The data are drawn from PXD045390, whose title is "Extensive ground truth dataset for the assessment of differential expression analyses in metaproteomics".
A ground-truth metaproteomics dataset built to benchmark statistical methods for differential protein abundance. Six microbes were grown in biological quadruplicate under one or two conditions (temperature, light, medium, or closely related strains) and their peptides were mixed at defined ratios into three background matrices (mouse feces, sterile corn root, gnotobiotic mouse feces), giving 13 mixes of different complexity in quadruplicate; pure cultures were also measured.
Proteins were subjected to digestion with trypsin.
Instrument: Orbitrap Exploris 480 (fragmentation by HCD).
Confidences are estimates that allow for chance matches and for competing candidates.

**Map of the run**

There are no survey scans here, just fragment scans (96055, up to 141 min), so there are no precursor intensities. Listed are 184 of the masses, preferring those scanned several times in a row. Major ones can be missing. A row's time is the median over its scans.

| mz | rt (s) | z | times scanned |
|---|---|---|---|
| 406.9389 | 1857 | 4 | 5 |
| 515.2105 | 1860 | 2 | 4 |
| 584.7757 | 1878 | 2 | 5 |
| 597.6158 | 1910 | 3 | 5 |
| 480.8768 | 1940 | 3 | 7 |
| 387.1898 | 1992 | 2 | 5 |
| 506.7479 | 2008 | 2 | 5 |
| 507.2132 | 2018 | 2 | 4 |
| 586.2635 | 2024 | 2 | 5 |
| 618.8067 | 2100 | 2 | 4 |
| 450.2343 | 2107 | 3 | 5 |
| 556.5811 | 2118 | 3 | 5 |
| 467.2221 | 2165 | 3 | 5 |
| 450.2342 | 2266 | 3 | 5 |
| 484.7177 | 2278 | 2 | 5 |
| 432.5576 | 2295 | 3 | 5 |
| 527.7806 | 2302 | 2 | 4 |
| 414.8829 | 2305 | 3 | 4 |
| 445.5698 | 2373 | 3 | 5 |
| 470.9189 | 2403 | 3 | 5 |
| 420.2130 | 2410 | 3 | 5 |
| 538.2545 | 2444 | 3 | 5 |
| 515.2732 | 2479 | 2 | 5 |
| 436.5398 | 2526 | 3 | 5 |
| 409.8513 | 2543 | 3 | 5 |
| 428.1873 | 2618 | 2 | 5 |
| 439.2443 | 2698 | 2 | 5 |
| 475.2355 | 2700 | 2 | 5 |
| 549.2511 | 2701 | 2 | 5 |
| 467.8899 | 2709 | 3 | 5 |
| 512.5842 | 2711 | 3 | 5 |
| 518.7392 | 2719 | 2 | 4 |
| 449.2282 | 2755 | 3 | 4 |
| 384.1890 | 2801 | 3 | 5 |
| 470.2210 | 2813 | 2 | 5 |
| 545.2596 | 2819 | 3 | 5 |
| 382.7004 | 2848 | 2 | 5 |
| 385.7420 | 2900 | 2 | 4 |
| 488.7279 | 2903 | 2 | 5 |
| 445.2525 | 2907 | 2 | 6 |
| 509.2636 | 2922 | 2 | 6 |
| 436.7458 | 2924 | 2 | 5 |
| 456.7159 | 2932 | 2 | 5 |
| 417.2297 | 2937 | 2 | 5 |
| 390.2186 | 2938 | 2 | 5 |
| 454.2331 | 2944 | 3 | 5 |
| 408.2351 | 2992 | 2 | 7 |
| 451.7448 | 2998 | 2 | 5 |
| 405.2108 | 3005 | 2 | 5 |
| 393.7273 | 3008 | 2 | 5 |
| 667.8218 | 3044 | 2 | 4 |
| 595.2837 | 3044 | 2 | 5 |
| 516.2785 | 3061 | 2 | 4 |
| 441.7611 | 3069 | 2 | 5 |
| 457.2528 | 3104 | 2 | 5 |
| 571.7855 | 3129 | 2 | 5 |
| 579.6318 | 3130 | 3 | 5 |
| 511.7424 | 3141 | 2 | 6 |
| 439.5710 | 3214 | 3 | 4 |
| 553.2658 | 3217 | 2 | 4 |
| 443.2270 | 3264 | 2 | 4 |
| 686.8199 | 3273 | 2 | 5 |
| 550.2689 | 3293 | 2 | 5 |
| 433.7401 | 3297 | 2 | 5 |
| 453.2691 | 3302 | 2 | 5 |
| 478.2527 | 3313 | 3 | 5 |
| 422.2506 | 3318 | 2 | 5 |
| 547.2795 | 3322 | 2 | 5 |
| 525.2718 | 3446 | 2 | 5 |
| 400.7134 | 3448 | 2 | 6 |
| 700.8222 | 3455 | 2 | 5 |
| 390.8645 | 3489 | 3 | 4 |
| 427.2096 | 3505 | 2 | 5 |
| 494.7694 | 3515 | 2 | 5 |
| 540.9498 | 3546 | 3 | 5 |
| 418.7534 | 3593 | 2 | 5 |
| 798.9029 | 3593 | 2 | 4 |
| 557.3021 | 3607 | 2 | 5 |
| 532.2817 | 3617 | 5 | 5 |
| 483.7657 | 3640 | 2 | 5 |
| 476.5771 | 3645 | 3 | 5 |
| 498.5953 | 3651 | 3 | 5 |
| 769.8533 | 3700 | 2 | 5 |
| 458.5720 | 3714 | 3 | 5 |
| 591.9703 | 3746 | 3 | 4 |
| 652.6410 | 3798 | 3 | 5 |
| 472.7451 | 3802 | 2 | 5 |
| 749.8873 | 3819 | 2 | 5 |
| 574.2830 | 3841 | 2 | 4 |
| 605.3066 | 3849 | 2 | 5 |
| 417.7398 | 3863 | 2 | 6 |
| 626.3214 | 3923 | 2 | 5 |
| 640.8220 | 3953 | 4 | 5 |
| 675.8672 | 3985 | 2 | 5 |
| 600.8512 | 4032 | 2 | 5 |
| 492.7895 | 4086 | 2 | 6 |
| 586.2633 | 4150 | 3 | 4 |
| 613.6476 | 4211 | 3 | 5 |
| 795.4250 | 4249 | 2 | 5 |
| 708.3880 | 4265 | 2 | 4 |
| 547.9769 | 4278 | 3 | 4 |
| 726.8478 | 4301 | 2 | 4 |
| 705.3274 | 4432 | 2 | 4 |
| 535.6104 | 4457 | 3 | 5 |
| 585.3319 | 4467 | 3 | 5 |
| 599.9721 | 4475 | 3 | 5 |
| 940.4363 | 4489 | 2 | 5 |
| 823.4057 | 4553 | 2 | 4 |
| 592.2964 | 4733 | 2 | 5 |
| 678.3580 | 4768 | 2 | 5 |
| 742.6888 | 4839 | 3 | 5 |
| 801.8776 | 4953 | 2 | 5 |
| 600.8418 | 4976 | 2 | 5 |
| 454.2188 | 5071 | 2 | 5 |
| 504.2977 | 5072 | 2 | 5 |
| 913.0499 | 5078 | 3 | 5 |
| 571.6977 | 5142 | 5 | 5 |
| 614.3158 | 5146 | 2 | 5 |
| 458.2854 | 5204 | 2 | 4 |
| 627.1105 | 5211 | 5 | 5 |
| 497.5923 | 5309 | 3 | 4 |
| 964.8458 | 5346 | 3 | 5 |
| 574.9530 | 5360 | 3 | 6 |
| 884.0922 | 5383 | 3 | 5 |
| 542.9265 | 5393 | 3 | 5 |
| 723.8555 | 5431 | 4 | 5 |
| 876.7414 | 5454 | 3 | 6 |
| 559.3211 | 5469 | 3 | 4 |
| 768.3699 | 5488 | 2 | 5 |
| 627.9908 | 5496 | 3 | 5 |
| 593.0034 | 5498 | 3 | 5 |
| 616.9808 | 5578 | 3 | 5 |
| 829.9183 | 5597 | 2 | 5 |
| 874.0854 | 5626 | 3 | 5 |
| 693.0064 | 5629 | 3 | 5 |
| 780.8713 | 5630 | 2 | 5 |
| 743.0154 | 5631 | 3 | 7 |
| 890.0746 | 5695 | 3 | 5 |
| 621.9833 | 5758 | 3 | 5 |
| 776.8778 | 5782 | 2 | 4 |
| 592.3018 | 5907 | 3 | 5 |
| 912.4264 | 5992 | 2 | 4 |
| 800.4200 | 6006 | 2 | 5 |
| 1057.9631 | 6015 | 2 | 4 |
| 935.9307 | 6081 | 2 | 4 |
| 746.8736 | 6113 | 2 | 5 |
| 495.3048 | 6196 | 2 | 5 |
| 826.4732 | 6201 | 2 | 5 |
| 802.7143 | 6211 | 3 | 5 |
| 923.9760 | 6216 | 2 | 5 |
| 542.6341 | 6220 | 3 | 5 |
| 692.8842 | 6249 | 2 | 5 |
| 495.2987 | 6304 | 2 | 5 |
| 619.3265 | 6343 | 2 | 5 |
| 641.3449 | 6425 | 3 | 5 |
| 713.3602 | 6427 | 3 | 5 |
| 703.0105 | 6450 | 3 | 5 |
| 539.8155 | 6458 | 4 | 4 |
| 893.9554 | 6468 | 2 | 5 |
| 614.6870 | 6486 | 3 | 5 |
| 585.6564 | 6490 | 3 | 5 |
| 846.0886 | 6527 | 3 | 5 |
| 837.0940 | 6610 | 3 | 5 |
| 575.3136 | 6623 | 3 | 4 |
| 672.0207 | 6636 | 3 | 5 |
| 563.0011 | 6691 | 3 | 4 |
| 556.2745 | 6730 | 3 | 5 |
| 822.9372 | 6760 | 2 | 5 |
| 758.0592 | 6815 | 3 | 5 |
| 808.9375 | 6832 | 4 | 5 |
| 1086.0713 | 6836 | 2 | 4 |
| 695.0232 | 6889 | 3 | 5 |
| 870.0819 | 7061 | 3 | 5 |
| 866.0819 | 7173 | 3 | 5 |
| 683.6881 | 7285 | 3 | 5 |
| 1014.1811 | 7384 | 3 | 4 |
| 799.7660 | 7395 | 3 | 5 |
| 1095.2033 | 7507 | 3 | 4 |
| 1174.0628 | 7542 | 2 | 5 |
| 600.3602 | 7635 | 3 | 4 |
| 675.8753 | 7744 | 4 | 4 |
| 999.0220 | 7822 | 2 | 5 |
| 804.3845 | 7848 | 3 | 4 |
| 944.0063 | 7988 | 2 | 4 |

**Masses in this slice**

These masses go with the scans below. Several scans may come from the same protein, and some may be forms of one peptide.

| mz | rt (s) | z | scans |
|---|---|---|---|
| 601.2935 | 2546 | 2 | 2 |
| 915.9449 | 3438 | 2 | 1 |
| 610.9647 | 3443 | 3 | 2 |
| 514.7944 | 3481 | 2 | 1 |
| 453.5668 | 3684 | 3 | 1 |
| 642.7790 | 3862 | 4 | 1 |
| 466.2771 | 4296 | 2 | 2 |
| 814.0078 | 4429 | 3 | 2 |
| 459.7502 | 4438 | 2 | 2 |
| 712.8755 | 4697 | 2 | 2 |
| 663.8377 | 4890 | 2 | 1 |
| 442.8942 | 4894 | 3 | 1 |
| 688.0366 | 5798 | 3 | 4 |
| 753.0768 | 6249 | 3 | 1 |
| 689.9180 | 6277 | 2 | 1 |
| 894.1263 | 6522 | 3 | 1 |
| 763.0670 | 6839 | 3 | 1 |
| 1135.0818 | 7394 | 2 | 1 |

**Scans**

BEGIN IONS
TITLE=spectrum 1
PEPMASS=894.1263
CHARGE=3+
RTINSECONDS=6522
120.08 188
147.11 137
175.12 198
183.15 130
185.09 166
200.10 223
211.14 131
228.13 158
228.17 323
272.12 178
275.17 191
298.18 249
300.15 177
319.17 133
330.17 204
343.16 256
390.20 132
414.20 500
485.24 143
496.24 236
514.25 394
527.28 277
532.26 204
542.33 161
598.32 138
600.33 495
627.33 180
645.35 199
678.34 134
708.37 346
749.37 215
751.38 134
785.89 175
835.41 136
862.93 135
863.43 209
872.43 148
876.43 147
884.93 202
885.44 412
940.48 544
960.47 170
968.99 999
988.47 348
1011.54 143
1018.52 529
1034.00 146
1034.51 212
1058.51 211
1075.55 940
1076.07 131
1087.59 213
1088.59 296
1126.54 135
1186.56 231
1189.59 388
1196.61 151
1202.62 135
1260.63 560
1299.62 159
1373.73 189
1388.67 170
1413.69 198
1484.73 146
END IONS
Leading candidate: TTLSEIVGPINAANLQTAHAMVESGR (0.99)
Source protein: Zinc-type alcohol dehydrogenase-like protein (RL1462, Q1MJA3, Rhizobium johnstonii)
Ion assignments: 175.12 y1 | 319.17 y3 | 749.37 y7 | 1058.51 y10 | 1186.56 y11 | 1299.62 y12 | 1413.69 y13 | 1484.73 y14 | 835.41 y16²⁺ | 940.48 y18²⁺ | 968.99 y19²⁺ | 1018.52 y20²⁺ | 532.26 b5 | 645.35 b6 | 960.47 y19-NH3²⁺ | 185.09 b2-H2O | 298.18 b3-H2O | 514.25 b5-H2O | 627.33 b6-H2O | 330.17 internal LSE
Probable second peptide in the scan: AAEAAIANPLLDDISM[Oxidation]R (2+), giving 272.12 b3 | 343.16 b4 | 414.20 b5 | 527.28 b6 | 598.32 b7 | 1075.55 y9 | 1189.59 y10 | 1260.63 y11

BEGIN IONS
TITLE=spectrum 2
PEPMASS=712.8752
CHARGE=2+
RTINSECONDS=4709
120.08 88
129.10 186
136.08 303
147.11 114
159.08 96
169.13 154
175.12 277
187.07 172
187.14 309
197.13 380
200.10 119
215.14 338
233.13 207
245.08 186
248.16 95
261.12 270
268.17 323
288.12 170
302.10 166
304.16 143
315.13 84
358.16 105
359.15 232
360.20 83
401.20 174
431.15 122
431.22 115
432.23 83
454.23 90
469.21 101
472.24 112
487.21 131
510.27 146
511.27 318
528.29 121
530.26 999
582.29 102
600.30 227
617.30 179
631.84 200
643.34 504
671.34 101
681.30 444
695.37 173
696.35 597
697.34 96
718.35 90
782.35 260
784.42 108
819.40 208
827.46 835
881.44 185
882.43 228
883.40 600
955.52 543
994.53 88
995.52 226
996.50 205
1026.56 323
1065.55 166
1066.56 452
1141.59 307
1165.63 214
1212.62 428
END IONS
Leading candidate: YPVAIEQAYAATK (0.90)
Source protein: Exported lipase/esterase (RL3551, Q1MDD8, Rhizobium johnstonii)
Ion assignments: 147.11 y1 | 248.16 y2 | 881.44 y8 | 1065.55 y10 | 261.12 b2 | 129.10 y1-H2O | 304.16 y6-NH3²⁺ | 233.13 a2 | 136.08 imm(Y)
Probable second peptide in the scan: GEDELTTPDFM[Oxidation]R (2+), giving 175.12 y1 | 187.07 b2 | 302.10 b3 | 681.30 y5 | 782.35 y6 | 883.40 y7

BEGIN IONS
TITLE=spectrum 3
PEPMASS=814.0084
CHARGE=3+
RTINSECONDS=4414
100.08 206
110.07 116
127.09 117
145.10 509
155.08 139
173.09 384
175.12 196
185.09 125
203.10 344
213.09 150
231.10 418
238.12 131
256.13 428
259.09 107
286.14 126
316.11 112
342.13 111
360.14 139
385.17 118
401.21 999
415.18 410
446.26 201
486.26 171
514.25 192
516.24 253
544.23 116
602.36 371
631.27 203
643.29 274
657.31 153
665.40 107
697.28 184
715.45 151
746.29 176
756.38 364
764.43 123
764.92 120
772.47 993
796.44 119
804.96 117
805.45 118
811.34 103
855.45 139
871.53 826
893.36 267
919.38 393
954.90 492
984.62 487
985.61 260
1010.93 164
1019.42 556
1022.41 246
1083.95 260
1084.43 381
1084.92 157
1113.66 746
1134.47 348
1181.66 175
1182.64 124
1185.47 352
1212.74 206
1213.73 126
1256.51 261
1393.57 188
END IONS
Leading candidate: ATTEEASEVEHAYEFDDDPER (0.99)
Source protein: Uncharacterized protein (RL4008, Q1MC34, Rhizobium johnstonii)
Ion assignments: 175.12 y1 | 401.21 y3 | 516.24 y4 | 631.27 y5 | 746.29 y6 | 893.36 y7 | 1022.41 y8 | 1185.47 y9 | 1256.51 y10 | 1393.57 y11 | 697.28 y11²⁺ | 811.34 y13²⁺ | 919.38 y15²⁺ | 954.90 y16²⁺ | 1019.42 y17²⁺ | 1083.95 y18²⁺ | 1134.47 y19²⁺ | 173.09 b2 | 155.08 b2-H2O | 256.13 b3-H2O | 385.17 b4-H2O | 145.10 a2 | 185.09 internal DP-CO | 203.10 internal TT | 213.09 internal DP | 231.10 internal TE | 259.09 internal EE | 342.13 internal DPE | 360.14 internal TEE | 110.07 imm(H)
Probable second peptide in the scan: VGEEVEIVGIRPTTK (2+), giving 286.14 b3 | 415.18 b4 | 446.26 y4 | 514.25 b5 | 602.36 y5 | 643.29 b6 | 715.45 y6 | 756.38 b7 | 772.47 y7 | 855.45 b8 | 871.53 y8 | 984.62 y9 | 1113.66 y10

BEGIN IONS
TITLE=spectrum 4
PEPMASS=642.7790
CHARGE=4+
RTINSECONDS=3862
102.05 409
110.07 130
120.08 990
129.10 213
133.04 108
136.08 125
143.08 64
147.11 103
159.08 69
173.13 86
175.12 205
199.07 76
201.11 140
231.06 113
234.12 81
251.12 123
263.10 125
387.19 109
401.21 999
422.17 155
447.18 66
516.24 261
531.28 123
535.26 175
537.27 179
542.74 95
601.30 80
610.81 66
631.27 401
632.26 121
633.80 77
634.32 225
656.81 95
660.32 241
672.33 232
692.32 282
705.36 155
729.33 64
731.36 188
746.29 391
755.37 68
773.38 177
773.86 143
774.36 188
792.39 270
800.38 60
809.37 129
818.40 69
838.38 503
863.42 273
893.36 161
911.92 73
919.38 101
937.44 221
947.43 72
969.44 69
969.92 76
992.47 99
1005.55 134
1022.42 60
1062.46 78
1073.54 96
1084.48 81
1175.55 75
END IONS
Relative to scan 3, this peptide measures about 128.08 Da heavier. The peaks in common include that scan's y1, y3, y4, y5, y6, y7, y8 and y15²⁺.
Leading candidate: KATTEEASEVEHAYEFDDDPER (0.99)
Source protein: Uncharacterized protein (RL4008, Q1MC34, Rhizobium johnstonii)
Ion assignments: 175.12 y1 | 401.21 y3 | 201.11 y3²⁺ | 516.24 y4 | 631.27 y5 | 746.29 y6 | 893.36 y7 | 447.18 y7²⁺ | 1022.42 y8 | 919.38 y15²⁺ | 531.28 b5 | 660.32 b6 | 731.36 b7 | 818.40 b8 | 947.43 b9 | 1175.55 b11 | 656.81 b12²⁺ | 692.32 b13²⁺ | 773.86 b14²⁺ | 838.38 b15²⁺ | 911.92 b16²⁺ | 969.44 b17²⁺ | 800.38 b8-H2O | 159.08 internal AS | 231.06 internal DD | 263.10 internal FD | 387.19 internal ASEV | 102.05 imm(E) | 110.07 imm(H) | 120.08 imm(F) | 136.08 imm(Y) | 774.36 b14²⁺ iso1
Probable second peptide in the scan: SRDELATC[Carbamidomethyl]EASAVIC[Carbamidomethyl]DK (3+), giving 147.11 y1 | 422.17 y3 | 535.26 y4 | 601.30 b5 | 634.32 y5 | 672.33 b6 | 705.36 y6 | 773.38 b7 | 792.39 y7 | 992.47 y9 | 1062.46 b9

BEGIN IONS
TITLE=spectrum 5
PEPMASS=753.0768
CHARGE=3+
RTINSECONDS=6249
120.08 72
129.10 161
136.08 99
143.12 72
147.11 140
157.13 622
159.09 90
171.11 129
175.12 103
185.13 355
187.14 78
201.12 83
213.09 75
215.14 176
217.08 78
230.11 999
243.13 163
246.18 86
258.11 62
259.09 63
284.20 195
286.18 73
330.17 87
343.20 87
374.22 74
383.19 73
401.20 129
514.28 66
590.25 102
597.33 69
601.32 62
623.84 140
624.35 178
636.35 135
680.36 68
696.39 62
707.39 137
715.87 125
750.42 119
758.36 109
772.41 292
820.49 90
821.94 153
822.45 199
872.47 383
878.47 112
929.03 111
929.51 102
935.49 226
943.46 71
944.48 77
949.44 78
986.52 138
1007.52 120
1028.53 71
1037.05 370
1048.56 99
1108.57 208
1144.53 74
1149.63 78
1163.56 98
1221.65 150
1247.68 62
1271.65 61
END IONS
Leading candidate: ALTDLTVIATASRPETQGWVK (0.99)
Source protein: Zinc-type alcohol dehydrogenase-like protein (RL1462, Q1MJA3, Rhizobium johnstonii)
Ion assignments: 147.11 y1 | 246.18 y2 | 944.48 y8 | 680.36 y12²⁺ | 715.87 y13²⁺ | 772.41 y14²⁺ | 821.94 y15²⁺ | 872.47 y16²⁺ | 929.03 y17²⁺ | 986.52 y18²⁺ | 1037.05 y19²⁺ | 185.13 b2 | 286.18 b3 | 401.20 b4 | 514.28 b5 | 129.10 y1-H2O | 1028.53 y19-NH3²⁺ | 383.19 b4-H2O | 597.33 b6-H2O | 696.39 b7-H2O | 157.13 a2 | 284.20 internal VIA | 330.17 internal LTD | 159.09 imm(W) | 822.45 y15²⁺ iso1
Probable second peptide in the scan: LGSPTLDLAYVAAGR (2+), giving 171.11 b2 | 175.12 y1 | 374.22 y4 | 636.35 y6 | 707.39 y7 | 935.49 y9 | 1149.63 y11

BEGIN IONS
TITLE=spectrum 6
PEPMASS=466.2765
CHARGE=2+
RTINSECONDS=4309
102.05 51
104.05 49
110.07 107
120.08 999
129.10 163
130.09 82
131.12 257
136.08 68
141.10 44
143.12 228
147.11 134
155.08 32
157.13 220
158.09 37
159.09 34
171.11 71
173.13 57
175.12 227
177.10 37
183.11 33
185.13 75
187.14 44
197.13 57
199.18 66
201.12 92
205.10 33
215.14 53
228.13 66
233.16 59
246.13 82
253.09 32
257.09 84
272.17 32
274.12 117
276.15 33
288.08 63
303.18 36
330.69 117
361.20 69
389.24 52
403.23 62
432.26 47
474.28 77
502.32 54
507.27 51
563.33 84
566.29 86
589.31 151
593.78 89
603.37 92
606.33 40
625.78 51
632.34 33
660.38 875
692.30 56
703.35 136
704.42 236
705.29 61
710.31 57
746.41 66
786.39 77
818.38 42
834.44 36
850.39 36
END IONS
Leading candidate: GGLTTILEK (0.90)
Source protein: Altronate hydrolase/glucarate dehydratase (RL0521, Q1MLY9, Rhizobium johnstonii)
Ion assignments: 147.11 y1 | 276.15 y2 | 389.24 y3 | 502.32 y4 | 603.37 y5 | 704.42 y6 | 228.13 b3 | 129.10 y1-H2O | 130.09 y1-NH3 | 102.05 imm(E)
Probable second peptide in the scan: FGDDIM[Oxidation]HYVER (3+), giving 175.12 y1 | 205.10 b2 | 403.23 y3 | 566.29 y4 | 703.35 y5 | 850.39 y6

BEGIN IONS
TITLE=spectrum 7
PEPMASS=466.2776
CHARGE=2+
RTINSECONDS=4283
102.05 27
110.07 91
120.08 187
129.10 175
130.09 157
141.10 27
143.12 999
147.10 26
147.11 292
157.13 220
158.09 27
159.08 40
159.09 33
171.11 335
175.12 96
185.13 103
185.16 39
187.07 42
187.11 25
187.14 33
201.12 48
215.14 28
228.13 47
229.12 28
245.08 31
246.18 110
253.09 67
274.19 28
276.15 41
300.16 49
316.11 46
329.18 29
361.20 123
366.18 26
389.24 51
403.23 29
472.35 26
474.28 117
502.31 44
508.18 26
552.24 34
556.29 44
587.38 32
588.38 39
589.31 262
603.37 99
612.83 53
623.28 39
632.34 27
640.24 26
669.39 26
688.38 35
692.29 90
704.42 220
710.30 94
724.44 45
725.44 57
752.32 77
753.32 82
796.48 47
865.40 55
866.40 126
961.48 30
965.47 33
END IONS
The same precursor as scan 6 and at about the same time. The peaks in common include scan 6's b3, y1, y2, y3, y5 and y6.
Leading candidate: GGLTTILEK (0.99)
Source protein: Altronate hydrolase/glucarate dehydratase (RL0521, Q1MLY9, Rhizobium johnstonii)
Ion assignments: 147.11 y1 | 276.15 y2 | 389.24 y3 | 603.37 y5 | 704.42 y6 | 228.13 b3 | 329.18 b4 | 129.10 y1-H2O | 130.09 y1-NH3 | 102.05 imm(E)
Probable second peptide in the scan: AIDHDASVDLWR (3+), giving 175.12 y1 | 185.13 b2 | 300.16 b3 | 361.20 y2 | 474.28 y3 | 552.24 b5 | 589.31 y4 | 623.28 b6 | 688.38 y5 | 961.48 y8

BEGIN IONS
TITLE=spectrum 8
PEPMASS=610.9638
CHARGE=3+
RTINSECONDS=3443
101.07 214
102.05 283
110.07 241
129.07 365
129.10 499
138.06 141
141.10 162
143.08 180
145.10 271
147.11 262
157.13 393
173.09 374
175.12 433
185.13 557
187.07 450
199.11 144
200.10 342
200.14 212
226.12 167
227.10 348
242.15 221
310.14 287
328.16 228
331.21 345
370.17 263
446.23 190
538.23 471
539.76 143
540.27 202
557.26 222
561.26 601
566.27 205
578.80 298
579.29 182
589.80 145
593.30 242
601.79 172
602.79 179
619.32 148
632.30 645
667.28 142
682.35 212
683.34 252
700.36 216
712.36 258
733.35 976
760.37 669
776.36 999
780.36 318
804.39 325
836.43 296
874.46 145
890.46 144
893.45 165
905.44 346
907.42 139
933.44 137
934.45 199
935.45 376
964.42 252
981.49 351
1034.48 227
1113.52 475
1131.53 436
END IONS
Leading candidate: LAATANSAPETATADDVGR (0.99)
Source protein: Altronate hydrolase/glucarate dehydratase (RL0521, Q1MLY9, Rhizobium johnstonii)
Ion assignments: 175.12 y1 | 331.21 y3 | 446.23 y4 | 561.26 y5 | 632.30 y6 | 733.35 y7 | 804.39 y8 | 905.44 y9 | 1034.48 y10 | 1131.53 y11 | 566.27 y11²⁺ | 601.79 y12²⁺ | 185.13 b2 | 700.36 b8 | 1113.52 y11-H2O | 557.26 y11-H2O²⁺ | 682.35 b8-H2O | 683.34 b8-NH3 | 157.13 a2 | 102.05 imm(E)

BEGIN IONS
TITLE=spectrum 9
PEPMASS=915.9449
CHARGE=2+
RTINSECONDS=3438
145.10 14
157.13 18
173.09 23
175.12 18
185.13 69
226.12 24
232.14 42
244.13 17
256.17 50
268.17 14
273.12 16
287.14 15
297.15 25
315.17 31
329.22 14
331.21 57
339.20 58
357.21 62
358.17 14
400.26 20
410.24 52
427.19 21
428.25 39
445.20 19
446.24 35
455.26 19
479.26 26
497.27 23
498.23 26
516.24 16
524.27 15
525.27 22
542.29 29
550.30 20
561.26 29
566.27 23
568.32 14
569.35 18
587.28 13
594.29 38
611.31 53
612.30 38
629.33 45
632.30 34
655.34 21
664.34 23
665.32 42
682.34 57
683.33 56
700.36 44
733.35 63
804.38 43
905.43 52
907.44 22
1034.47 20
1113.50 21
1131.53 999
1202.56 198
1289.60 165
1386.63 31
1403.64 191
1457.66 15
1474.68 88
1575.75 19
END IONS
The same neutral mass as scan 8, at another charge and at about the same time. The peaks in common include scan 8's y5, y6, y7, y8, y9, y10, y11 and y11²⁺.
Leading candidate: LAATANSAPETATADDVGR (0.99)
Source protein: Altronate hydrolase/glucarate dehydratase (RL0521, Q1MLY9, Rhizobium johnstonii)
Ion assignments: 175.12 y1 | 232.14 y2 | 331.21 y3 | 446.24 y4 | 561.26 y5 | 632.30 y6 | 733.35 y7 | 804.38 y8 | 905.43 y9 | 1034.47 y10 | 1131.53 y11 | 566.27 y11²⁺ | 1202.56 y12 | 1289.60 y13 | 1403.64 y14 | 1474.68 y15 | 185.13 b2 | 256.17 b3 | 357.21 b4 | 428.25 b5 | 542.29 b6 | 629.33 b7 | 700.36 b8 | 1457.66 y15-NH3 | 339.20 b4-H2O | 410.24 b5-H2O | 525.27 b6-NH3 | 611.31 b7-H2O | 612.30 b7-NH3 | 682.34 b8-H2O | 683.33 b8-NH3 | 157.13 a2 | 329.22 a4 | 400.26 a5 | 145.10 internal AT-CO | 173.09 internal AT | 226.12 internal AAT-H2O | 244.13 internal AAT | 273.12 internal ANS | 287.14 internal TAN | 315.17 internal AATA | 358.17 internal ATAN

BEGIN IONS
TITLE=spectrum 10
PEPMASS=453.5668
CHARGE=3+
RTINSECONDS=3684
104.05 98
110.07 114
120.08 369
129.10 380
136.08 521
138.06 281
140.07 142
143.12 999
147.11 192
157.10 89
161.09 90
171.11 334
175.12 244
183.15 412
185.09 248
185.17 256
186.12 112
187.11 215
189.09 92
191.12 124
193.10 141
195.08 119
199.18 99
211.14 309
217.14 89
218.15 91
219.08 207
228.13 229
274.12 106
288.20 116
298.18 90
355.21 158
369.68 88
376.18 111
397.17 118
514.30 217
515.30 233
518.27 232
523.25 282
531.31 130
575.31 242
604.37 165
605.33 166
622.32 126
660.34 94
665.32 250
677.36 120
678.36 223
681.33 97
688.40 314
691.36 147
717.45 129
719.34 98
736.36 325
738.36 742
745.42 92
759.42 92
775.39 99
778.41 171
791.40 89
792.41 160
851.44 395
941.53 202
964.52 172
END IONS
Leading candidate: unidentified

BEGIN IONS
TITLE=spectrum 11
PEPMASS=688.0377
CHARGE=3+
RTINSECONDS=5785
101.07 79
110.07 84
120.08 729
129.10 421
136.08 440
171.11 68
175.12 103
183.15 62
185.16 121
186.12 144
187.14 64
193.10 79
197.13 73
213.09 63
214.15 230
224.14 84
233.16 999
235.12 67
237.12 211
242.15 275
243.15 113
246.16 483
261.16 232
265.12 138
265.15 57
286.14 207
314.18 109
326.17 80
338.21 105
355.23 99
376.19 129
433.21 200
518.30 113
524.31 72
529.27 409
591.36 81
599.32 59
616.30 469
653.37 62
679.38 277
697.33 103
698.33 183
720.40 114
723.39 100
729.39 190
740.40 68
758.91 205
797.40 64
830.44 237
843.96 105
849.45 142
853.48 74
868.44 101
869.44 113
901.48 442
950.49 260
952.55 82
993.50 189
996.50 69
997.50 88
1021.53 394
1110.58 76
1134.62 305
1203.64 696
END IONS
Leading candidate: FIDGLAGGKPIYTLSPADAR (0.99)
Source protein: Exported lipase/esterase (RL3551, Q1MDD8, Rhizobium johnstonii)
Ion assignments: 175.12 y1 | 246.16 y2 | 529.27 y5 | 616.30 y6 | 729.39 y7 | 830.44 y8 | 993.50 y9 | 1203.64 y11 | 723.39 y14²⁺ | 758.91 y15²⁺ | 843.96 y17²⁺ | 901.48 y18²⁺ | 261.16 b2 | 376.19 b3 | 433.21 b4 | 243.15 b2-H2O | 599.32 b6-H2O | 233.16 a2 | 171.11 internal GL | 186.12 internal GK | 237.12 internal YT-CO | 265.12 internal YT | 286.14 internal IDG | 314.18 internal AGGK | 120.08 imm(F) | 136.08 imm(Y)
Probable second peptide in the scan: QLIATEEGLFVR (2+), giving 242.15 b2 | 355.23 b3 | 591.36 y5 | 720.40 y6 | 849.45 y7 | 950.49 y8 | 1021.53 y9 | 1134.62 y10

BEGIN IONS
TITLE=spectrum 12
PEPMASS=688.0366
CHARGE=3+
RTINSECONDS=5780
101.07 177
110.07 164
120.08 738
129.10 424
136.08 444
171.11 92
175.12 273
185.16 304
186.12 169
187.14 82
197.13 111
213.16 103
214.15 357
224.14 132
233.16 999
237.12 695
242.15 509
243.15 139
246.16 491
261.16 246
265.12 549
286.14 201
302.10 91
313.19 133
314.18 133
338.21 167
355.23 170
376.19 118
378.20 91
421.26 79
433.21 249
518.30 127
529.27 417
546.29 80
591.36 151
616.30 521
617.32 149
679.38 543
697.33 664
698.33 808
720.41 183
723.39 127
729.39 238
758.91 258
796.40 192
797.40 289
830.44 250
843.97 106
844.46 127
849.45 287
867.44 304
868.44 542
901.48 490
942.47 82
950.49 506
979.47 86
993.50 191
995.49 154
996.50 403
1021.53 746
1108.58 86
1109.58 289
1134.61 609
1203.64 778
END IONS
The same precursor as scan 11 and at about the same time. Shared peaks include that scan's y7, y8, y9, y11, y14²⁺, y15²⁺, y17²⁺ and y18²⁺.
Leading candidate: FIDGLAGGKPIYTLSPADAR (0.99)
Source protein: Exported lipase/esterase (RL3551, Q1MDD8, Rhizobium johnstonii)
Ion assignments: 175.12 y1 | 246.16 y2 | 529.27 y5 | 616.30 y6 | 729.39 y7 | 830.44 y8 | 993.50 y9 | 1203.64 y11 | 723.39 y14²⁺ | 758.91 y15²⁺ | 843.97 y17²⁺ | 901.48 y18²⁺ | 261.16 b2 | 376.19 b3 | 433.21 b4 | 546.29 b5 | 243.15 b2-H2O | 233.16 a2 | 518.30 a5 | 286.14 internal IDG | 314.18 internal AGGK | 378.20 internal IYT | 120.08 imm(F) | 136.08 imm(Y) | 844.46 y17²⁺ iso1
Probable second peptide in the scan: QLIATEEGLFVR (2+), giving 242.15 b2 | 355.23 b3 | 421.26 y3 | 591.36 y5 | 720.41 y6 | 849.45 y7 | 950.49 y8 | 1021.53 y9 | 1134.61 y10

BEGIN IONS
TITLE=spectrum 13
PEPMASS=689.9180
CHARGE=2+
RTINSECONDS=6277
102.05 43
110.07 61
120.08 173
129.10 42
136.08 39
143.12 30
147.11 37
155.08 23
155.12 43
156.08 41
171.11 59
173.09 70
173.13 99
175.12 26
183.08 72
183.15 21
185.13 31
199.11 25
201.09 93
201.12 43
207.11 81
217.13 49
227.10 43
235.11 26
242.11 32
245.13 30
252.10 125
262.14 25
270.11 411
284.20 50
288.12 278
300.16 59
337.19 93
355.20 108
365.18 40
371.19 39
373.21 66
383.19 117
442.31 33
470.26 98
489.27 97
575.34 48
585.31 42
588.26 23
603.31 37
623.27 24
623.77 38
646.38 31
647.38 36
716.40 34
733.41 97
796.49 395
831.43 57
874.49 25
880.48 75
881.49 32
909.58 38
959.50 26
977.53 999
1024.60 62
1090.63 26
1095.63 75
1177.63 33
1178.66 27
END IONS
Leading candidate: VAIADIPLGSPVVK (0.99)
Source protein: Altronate hydrolase/glucarate dehydratase (RL0521, Q1MLY9, Rhizobium johnstonii)
Ion assignments: 147.11 y1 | 442.31 y4 | 796.49 y8 | 909.58 y9 | 1024.60 y10 | 1095.63 y11 | 171.11 b2 | 284.20 b3 | 470.26 b5 | 129.10 y1-H2O | 143.12 a2
Probable second peptide in the scan: EASIPFSASLLDK (2+), giving 201.09 b2 | 262.14 y2 | 288.12 b3 | 575.34 y5 | 646.38 y6 | 733.41 y7 | 880.48 y8 | 977.53 y9

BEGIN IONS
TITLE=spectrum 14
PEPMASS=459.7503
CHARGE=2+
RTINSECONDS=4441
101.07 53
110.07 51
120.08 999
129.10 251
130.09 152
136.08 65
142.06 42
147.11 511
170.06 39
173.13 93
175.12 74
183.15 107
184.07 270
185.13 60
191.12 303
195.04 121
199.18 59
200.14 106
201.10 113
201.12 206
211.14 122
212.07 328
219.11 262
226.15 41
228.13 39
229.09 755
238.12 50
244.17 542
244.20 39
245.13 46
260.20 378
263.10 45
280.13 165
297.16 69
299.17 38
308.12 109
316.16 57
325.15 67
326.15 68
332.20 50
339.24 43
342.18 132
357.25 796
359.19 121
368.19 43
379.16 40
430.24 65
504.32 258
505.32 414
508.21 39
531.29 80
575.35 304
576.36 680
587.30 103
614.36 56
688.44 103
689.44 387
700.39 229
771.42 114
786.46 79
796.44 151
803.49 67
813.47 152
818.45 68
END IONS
Leading candidate: FALIDDPK (0.99)
Source protein: Zinc-type alcohol dehydrogenase-like protein (RL1462, Q1MJA3, Rhizobium johnstonii)
Ion assignments: 147.11 y1 | 244.17 y2 | 359.19 y3 | 587.30 y5 | 700.39 y6 | 771.42 y7 | 219.11 b2 | 332.20 b3 | 129.10 y1-H2O | 130.09 y1-NH3 | 226.15 y2-H2O | 342.18 y6-NH3²⁺ | 191.12 a2 | 120.08 imm(F)
Probable second peptide in the scan: NNIAFPLK (2+), giving 229.09 b2 | 260.20 y2 | 357.25 y3 | 504.32 y4 | 575.35 y5 | 688.44 y6

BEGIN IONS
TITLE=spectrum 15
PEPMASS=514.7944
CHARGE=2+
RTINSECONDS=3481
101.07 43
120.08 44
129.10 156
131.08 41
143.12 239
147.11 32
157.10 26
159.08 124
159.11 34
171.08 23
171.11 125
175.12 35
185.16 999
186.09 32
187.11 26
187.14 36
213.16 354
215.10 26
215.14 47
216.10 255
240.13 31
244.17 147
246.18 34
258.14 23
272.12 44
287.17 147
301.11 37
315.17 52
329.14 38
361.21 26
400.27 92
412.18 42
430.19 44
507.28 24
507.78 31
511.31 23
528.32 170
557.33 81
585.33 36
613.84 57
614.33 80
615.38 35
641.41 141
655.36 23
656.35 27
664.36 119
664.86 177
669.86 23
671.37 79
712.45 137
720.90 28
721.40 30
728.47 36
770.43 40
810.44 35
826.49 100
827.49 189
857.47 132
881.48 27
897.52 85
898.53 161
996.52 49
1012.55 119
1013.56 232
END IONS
Leading candidate: AVSVNPVDVK via the M+1 peak (0.90)
Source protein: Zinc-type alcohol dehydrogenase-like protein (RL1462, Q1MJA3, Rhizobium johnstonii)
Ion assignments: 147.11 y1 | 246.18 y2 | 361.21 y3 | 557.33 y5 | 671.37 y6 | 770.43 y7 | 857.47 y8 | 171.11 b2 | 258.14 b3 | 881.48 b9 | 129.10 y1-H2O | 240.13 b3-H2O | 143.12 a2

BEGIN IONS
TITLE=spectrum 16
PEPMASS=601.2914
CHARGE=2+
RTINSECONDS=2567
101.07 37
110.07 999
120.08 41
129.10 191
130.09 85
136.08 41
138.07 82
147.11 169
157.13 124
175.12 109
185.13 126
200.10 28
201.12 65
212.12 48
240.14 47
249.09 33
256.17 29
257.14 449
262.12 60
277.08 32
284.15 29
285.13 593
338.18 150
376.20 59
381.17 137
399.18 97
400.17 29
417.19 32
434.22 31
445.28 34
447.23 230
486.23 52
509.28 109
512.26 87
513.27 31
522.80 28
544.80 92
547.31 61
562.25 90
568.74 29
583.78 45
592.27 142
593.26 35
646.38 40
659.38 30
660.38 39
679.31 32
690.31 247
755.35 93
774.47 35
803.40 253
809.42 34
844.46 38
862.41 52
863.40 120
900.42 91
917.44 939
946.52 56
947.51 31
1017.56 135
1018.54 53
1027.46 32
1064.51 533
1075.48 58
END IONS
Leading candidate: HFNIQDAGGSR (0.99)
Source protein: Altronate hydrolase/glucarate dehydratase (RL0521, Q1MLY9, Rhizobium johnstonii)
Ion assignments: 175.12 y1 | 376.20 y4 | 447.23 y5 | 562.25 y6 | 690.31 y7 | 803.40 y8 | 917.44 y9 | 1064.51 y10 | 285.13 b2 | 399.18 b3 | 512.26 b4 | 755.35 b6 | 1027.46 b10 | 900.42 y9-NH3 | 381.17 b3-H2O | 257.14 a2 | 592.27 prec-H2O²⁺ | 262.12 internal FN | 101.07 imm(Q) | 110.07 imm(H) | 120.08 imm(F)
Probable second peptide in the scan: LAAGDKVIASEK (2+), giving 147.11 y1 | 185.13 b2 | 256.17 b3 | 434.22 y4 | 547.31 y5 | 646.38 y6 | 774.47 y7 | 946.52 y9

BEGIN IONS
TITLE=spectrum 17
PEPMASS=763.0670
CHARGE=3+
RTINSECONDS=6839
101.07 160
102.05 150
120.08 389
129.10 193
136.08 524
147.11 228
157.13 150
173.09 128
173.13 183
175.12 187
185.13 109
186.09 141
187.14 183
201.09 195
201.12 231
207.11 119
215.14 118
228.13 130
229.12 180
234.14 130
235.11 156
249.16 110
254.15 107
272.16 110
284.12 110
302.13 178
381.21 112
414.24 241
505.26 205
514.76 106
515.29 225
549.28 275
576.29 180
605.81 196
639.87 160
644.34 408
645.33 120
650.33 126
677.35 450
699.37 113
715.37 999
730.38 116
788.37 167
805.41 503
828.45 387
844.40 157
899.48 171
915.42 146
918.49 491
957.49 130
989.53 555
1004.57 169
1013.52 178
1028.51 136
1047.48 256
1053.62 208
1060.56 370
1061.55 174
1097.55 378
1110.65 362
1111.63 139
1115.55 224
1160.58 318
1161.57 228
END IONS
Leading candidate: YNGTIHDFVLLNAIAETPAAR via the M+1 peak (0.98)
Source protein: Exported lipase/esterase (RL3551, Q1MDD8, Rhizobium johnstonii)
Ion assignments: 175.12 y1 | 414.24 y4 | 515.29 y5 | 644.34 y6 | 715.37 y7 | 828.45 y8 | 899.48 y9 | 1013.52 y10 | 549.28 b5 | 1047.48 b9 | 1160.58 b10 | 254.15 internal GTI-H2O | 272.16 internal GTI | 284.12 internal AET-H2O | 302.13 internal AET | 102.05 imm(E) | 120.08 imm(F) | 136.08 imm(Y)

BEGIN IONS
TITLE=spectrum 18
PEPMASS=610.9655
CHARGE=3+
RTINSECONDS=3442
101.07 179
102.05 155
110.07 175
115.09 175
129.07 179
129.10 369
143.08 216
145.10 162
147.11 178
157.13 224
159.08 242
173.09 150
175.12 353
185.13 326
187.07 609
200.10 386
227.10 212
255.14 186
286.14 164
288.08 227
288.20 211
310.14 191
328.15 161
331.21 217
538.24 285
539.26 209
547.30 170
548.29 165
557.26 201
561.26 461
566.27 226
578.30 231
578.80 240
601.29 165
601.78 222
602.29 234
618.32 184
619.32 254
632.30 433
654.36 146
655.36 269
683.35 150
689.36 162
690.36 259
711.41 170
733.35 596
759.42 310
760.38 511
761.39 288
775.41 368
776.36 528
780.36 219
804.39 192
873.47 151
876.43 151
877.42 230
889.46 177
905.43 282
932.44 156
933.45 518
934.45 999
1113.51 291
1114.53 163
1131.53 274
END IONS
Same neutral mass as scan 9, in a different charge state and at about the same time. Shared peaks include scan 9's y3, y5, y6, y7, y8, y9, y11 and y11²⁺.
Leading candidate: LAATANSAPETATADDVGR (0.99)
Source protein: Altronate hydrolase/glucarate dehydratase (RL0521, Q1MLY9, Rhizobium johnstonii)
Ion assignments: 175.12 y1 | 331.21 y3 | 561.26 y5 | 632.30 y6 | 733.35 y7 | 804.39 y8 | 905.43 y9 | 1131.53 y11 | 566.27 y11²⁺ | 601.78 y12²⁺ | 185.13 b2 | 1113.51 y11-H2O | 157.13 a2 | 310.14 internal PET-H2O | 328.15 internal PET | 102.05 imm(E) | 602.29 y12²⁺ iso1

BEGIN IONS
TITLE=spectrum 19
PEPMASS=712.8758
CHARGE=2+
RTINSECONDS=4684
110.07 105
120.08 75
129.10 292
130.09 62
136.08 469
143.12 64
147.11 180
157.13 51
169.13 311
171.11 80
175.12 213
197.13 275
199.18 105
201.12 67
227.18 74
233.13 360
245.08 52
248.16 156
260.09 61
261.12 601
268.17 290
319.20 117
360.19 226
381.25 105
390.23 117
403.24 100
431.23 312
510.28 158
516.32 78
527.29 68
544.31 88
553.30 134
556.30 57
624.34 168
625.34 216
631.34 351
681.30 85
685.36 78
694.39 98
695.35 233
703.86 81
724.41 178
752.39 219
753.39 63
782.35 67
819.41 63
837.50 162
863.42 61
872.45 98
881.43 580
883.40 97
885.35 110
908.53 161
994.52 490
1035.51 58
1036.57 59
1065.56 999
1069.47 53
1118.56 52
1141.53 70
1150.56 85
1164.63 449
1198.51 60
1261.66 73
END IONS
Same precursor as scan 2 and at about the same time. Shared peaks include scan 2's b2, y1, y2, y8 and y10.
Leading candidate: YPVAIEQAYAATK (0.99)
Source protein: Exported lipase/esterase (RL3551, Q1MDD8, Rhizobium johnstonii)
Ion assignments: 147.11 y1 | 248.16 y2 | 319.20 y3 | 390.23 y4 | 553.30 y5 | 624.34 y6 | 752.39 y7 | 881.43 y8 | 994.52 y9 | 1065.56 y10 | 1164.63 y11 | 631.34 y12²⁺ | 261.12 b2 | 360.19 b3 | 431.23 b4 | 544.31 b5 | 872.45 b8 | 1035.51 b9 | 129.10 y1-H2O | 130.09 y1-NH3 | 863.42 y8-H2O | 233.13 a2 | 403.24 a4 | 516.32 a5 | 143.12 internal VA-CO | 169.13 internal PV-CO | 171.11 internal VA | 197.13 internal PV | 268.17 internal PVA | 381.25 internal PVAI | 136.08 imm(Y)

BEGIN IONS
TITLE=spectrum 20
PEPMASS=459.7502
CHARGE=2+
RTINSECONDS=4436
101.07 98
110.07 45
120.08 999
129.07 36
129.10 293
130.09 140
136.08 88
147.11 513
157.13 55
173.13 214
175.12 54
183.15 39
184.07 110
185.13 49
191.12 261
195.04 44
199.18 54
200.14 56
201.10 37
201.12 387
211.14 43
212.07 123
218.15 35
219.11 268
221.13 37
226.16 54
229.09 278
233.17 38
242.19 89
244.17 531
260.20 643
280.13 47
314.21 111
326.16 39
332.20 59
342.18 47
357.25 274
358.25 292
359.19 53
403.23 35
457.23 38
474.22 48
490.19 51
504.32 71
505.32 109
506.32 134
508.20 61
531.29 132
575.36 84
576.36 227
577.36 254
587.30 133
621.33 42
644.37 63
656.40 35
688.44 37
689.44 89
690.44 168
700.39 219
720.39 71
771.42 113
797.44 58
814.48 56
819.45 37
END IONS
The same precursor as scan 14 and at about the same time. The peaks in common include scan 14's b2, b3, y1, y2, y3, y5, y6 and y7.
Leading candidate: FALIDDPK (0.99)
Source protein: Zinc-type alcohol dehydrogenase-like protein (RL1462, Q1MJA3, Rhizobium johnstonii)
Ion assignments: 147.11 y1 | 244.17 y2 | 359.19 y3 | 474.22 y4 | 587.30 y5 | 700.39 y6 | 771.42 y7 | 219.11 b2 | 332.20 b3 | 129.10 y1-H2O | 130.09 y1-NH3 | 226.16 y2-H2O | 191.12 a2 | 457.23 internal LIDD | 120.08 imm(F)
Probable second peptide in the scan: NNIAFPLK (2+), giving 229.09 b2 | 260.20 y2 | 342.18 b3 | 357.25 y3 | 504.32 y4 | 688.44 y6

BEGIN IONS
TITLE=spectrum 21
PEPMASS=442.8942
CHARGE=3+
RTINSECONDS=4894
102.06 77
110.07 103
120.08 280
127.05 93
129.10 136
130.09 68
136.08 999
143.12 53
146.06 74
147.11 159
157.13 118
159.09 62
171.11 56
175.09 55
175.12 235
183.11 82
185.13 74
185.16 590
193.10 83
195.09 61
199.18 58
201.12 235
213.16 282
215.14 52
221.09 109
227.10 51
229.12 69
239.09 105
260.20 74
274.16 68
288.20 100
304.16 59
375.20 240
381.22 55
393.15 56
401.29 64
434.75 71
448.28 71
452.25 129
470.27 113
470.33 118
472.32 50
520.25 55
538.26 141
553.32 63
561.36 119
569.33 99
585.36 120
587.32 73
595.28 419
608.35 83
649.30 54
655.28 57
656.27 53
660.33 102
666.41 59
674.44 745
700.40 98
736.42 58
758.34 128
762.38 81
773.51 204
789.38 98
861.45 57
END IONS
Leading candidate: SPLTAVYGYAER (0.98)
Source protein: Altronate hydrolase/glucarate dehydratase (RL0521, Q1MLY9, Rhizobium johnstonii)
Ion assignments: 175.12 y1 | 304.16 y2 | 375.20 y3 | 538.26 y4 | 595.28 y5 | 758.34 y6 | 569.33 b6 | 520.25 y4-H2O | 381.22 b4-H2O | 452.25 b5-H2O | 102.06 imm(E) | 136.08 imm(Y)
Probable second peptide in the scan: IVLLSTIK (2+), giving 147.11 y1 | 213.16 b2 | 260.20 y2 | 448.28 y4 | 561.36 y5 | 674.44 y6 | 773.51 y7

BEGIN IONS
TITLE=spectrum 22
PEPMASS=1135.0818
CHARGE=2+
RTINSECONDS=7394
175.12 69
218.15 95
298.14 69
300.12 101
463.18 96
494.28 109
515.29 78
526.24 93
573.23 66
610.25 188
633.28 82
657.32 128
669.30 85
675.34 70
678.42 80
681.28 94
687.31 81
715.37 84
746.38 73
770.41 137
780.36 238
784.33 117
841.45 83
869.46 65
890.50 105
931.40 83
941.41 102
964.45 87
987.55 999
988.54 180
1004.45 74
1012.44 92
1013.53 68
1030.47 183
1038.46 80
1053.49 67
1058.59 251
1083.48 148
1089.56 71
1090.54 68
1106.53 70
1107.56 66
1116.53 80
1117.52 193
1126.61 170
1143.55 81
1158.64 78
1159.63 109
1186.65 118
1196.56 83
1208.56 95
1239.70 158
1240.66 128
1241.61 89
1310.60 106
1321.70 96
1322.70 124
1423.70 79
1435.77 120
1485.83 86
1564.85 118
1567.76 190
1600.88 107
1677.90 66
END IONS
Leading candidate: YN[Ammonia-loss]GTIHDFVLLNAIAETPAAR (0.70)
Source protein: Exported lipase/esterase (RL3551, Q1MDD8, Rhizobium johnstonii), if the peptide is right
Ion assignments: 175.12 y1 | 515.29 y5 | 715.37 y7 | 1013.53 y10 | 1126.61 y11 | 1239.70 y12 | 1485.83 y14 | 1600.88 y15 | 869.46 y16²⁺ | 669.30 b6 | 784.33 b7 | 931.40 b8 | 1030.47 b9 | 1143.55 b10 | 1012.44 b9-H2O | 1423.70 b13-H2O

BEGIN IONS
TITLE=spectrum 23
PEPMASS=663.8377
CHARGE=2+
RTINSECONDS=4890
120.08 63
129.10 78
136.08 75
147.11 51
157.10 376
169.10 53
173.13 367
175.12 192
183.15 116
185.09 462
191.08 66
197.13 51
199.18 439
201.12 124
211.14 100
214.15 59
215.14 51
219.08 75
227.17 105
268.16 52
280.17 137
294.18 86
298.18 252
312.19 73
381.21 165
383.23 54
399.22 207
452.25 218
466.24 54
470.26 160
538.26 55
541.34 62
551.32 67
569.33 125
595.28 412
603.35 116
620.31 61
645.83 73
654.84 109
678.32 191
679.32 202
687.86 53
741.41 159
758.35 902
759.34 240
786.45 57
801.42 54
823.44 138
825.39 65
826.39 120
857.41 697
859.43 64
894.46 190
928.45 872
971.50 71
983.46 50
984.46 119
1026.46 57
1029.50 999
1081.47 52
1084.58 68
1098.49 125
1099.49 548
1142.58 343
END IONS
The same neutral mass as scan 21, in a different charge state and at about the same time. Recurring here: that scan's b6, y1, y4, y5 and y6.
Leading candidate: SPLTAVYGYAER (0.99)
Source protein: Altronate hydrolase/glucarate dehydratase (RL0521, Q1MLY9, Rhizobium johnstonii)
Ion assignments: 175.12 y1 | 538.26 y4 | 595.28 y5 | 758.35 y6 | 857.41 y7 | 928.45 y8 | 1029.50 y9 | 1142.58 y10 | 185.09 b2 | 298.18 b3 | 399.22 b4 | 470.26 b5 | 569.33 b6 | 280.17 b3-H2O | 381.21 b4-H2O | 452.25 b5-H2O | 551.32 b6-H2O | 157.10 a2 | 541.34 a6 | 654.84 prec-H2O²⁺ | 183.15 internal PL-CO | 197.13 internal LT-H2O | 211.14 internal PL | 215.14 internal LT | 294.18 internal PLT-H2O | 312.19 internal PLT | 383.23 internal PLTA | 136.08 imm(Y)
Probable second peptide in the scan: LIDGTFPDYQR (2+), giving 227.17 b2 | 678.32 y5 | 825.39 y6 | 983.46 y8 | 1098.49 y9

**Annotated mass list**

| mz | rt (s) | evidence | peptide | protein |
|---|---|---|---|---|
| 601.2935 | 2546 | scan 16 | HFNIQDAGGSR | Altronate hydrolase/glucarate dehydratase (Q1MLY9) |
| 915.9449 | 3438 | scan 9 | LAATANSAPETATADDVGR | Altronate hydrolase/glucarate dehydratase (Q1MLY9) |
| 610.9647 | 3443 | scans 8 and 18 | LAATANSAPETATADDVGR | Altronate hydrolase/glucarate dehydratase (Q1MLY9) |
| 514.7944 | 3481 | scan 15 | AVSVNPVDVK via the M+1 peak | Zinc-type alcohol dehydrogenase-like protein (Q1MJA3) |
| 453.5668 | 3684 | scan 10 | no label | - |
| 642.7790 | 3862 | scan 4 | KATTEEASEVEHAYEFDDDPER | Uncharacterized protein (Q1MC34) |
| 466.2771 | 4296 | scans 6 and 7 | GGLTTILEK | Altronate hydrolase/glucarate dehydratase (Q1MLY9) |
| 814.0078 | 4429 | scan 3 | ATTEEASEVEHAYEFDDDPER | Uncharacterized protein (Q1MC34) |
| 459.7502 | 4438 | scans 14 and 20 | FALIDDPK | Zinc-type alcohol dehydrogenase-like protein (Q1MJA3) |
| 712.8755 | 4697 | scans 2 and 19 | YPVAIEQAYAATK | Exported lipase/esterase (Q1MDD8) |
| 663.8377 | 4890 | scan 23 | SPLTAVYGYAER | Altronate hydrolase/glucarate dehydratase (Q1MLY9) |
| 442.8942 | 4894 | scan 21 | SPLTAVYGYAER | Altronate hydrolase/glucarate dehydratase (Q1MLY9) |
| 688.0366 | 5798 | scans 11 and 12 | FIDGLAGGKPIYTLSPADAR | Exported lipase/esterase (Q1MDD8) |
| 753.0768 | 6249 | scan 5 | ALTDLTVIATASRPETQGWVK | Zinc-type alcohol dehydrogenase-like protein (Q1MJA3) |
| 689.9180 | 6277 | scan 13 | VAIADIPLGSPVVK | Altronate hydrolase/glucarate dehydratase (Q1MLY9) |
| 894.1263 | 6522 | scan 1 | TTLSEIVGPINAANLQTAHAMVESGR | Zinc-type alcohol dehydrogenase-like protein (Q1MJA3) |
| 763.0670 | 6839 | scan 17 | YNGTIHDFVLLNAIAETPAAR via the M+1 peak | Exported lipase/esterase (Q1MDD8) |
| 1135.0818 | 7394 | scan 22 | YN[Ammonia-loss]GTIHDFVLLNAIAETPAAR (uncertain) | Exported lipase/esterase (Q1MDD8), if the peptide is right |

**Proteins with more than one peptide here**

- Scans 1, 5, 14, 15 and 20: 4 peptides of Zinc-type alcohol dehydrogenase-like protein (RL1462, Q1MJA3, Rhizobium johnstonii). These scans cover residues 39-48, 172-192, 244-251 and 302-327 of its 337 residues.
- Scans 2, 11, 12, 17 and 19: 3 peptides of Exported lipase/esterase (RL3551, Q1MDD8, Rhizobium johnstonii). These scans cover residues 34-53, 145-157 and 301-321 of its 337 residues. Scan 22 may belong here too.
- Scans 3 and 4: 2 peptides of Uncharacterized protein (RL4008, Q1MC34, Rhizobium johnstonii). These scans cover residues 58-79 of its 104 residues.
- Scans 6, 7, 8, 9, 13, 16, 18, 21 and 23: 5 peptides of Altronate hydrolase/glucarate dehydratase (RL0521, Q1MLY9, Rhizobium johnstonii). These scans cover residues 43-56, 86-104, 219-229, 351-359 and 370-381 of its 500 residues.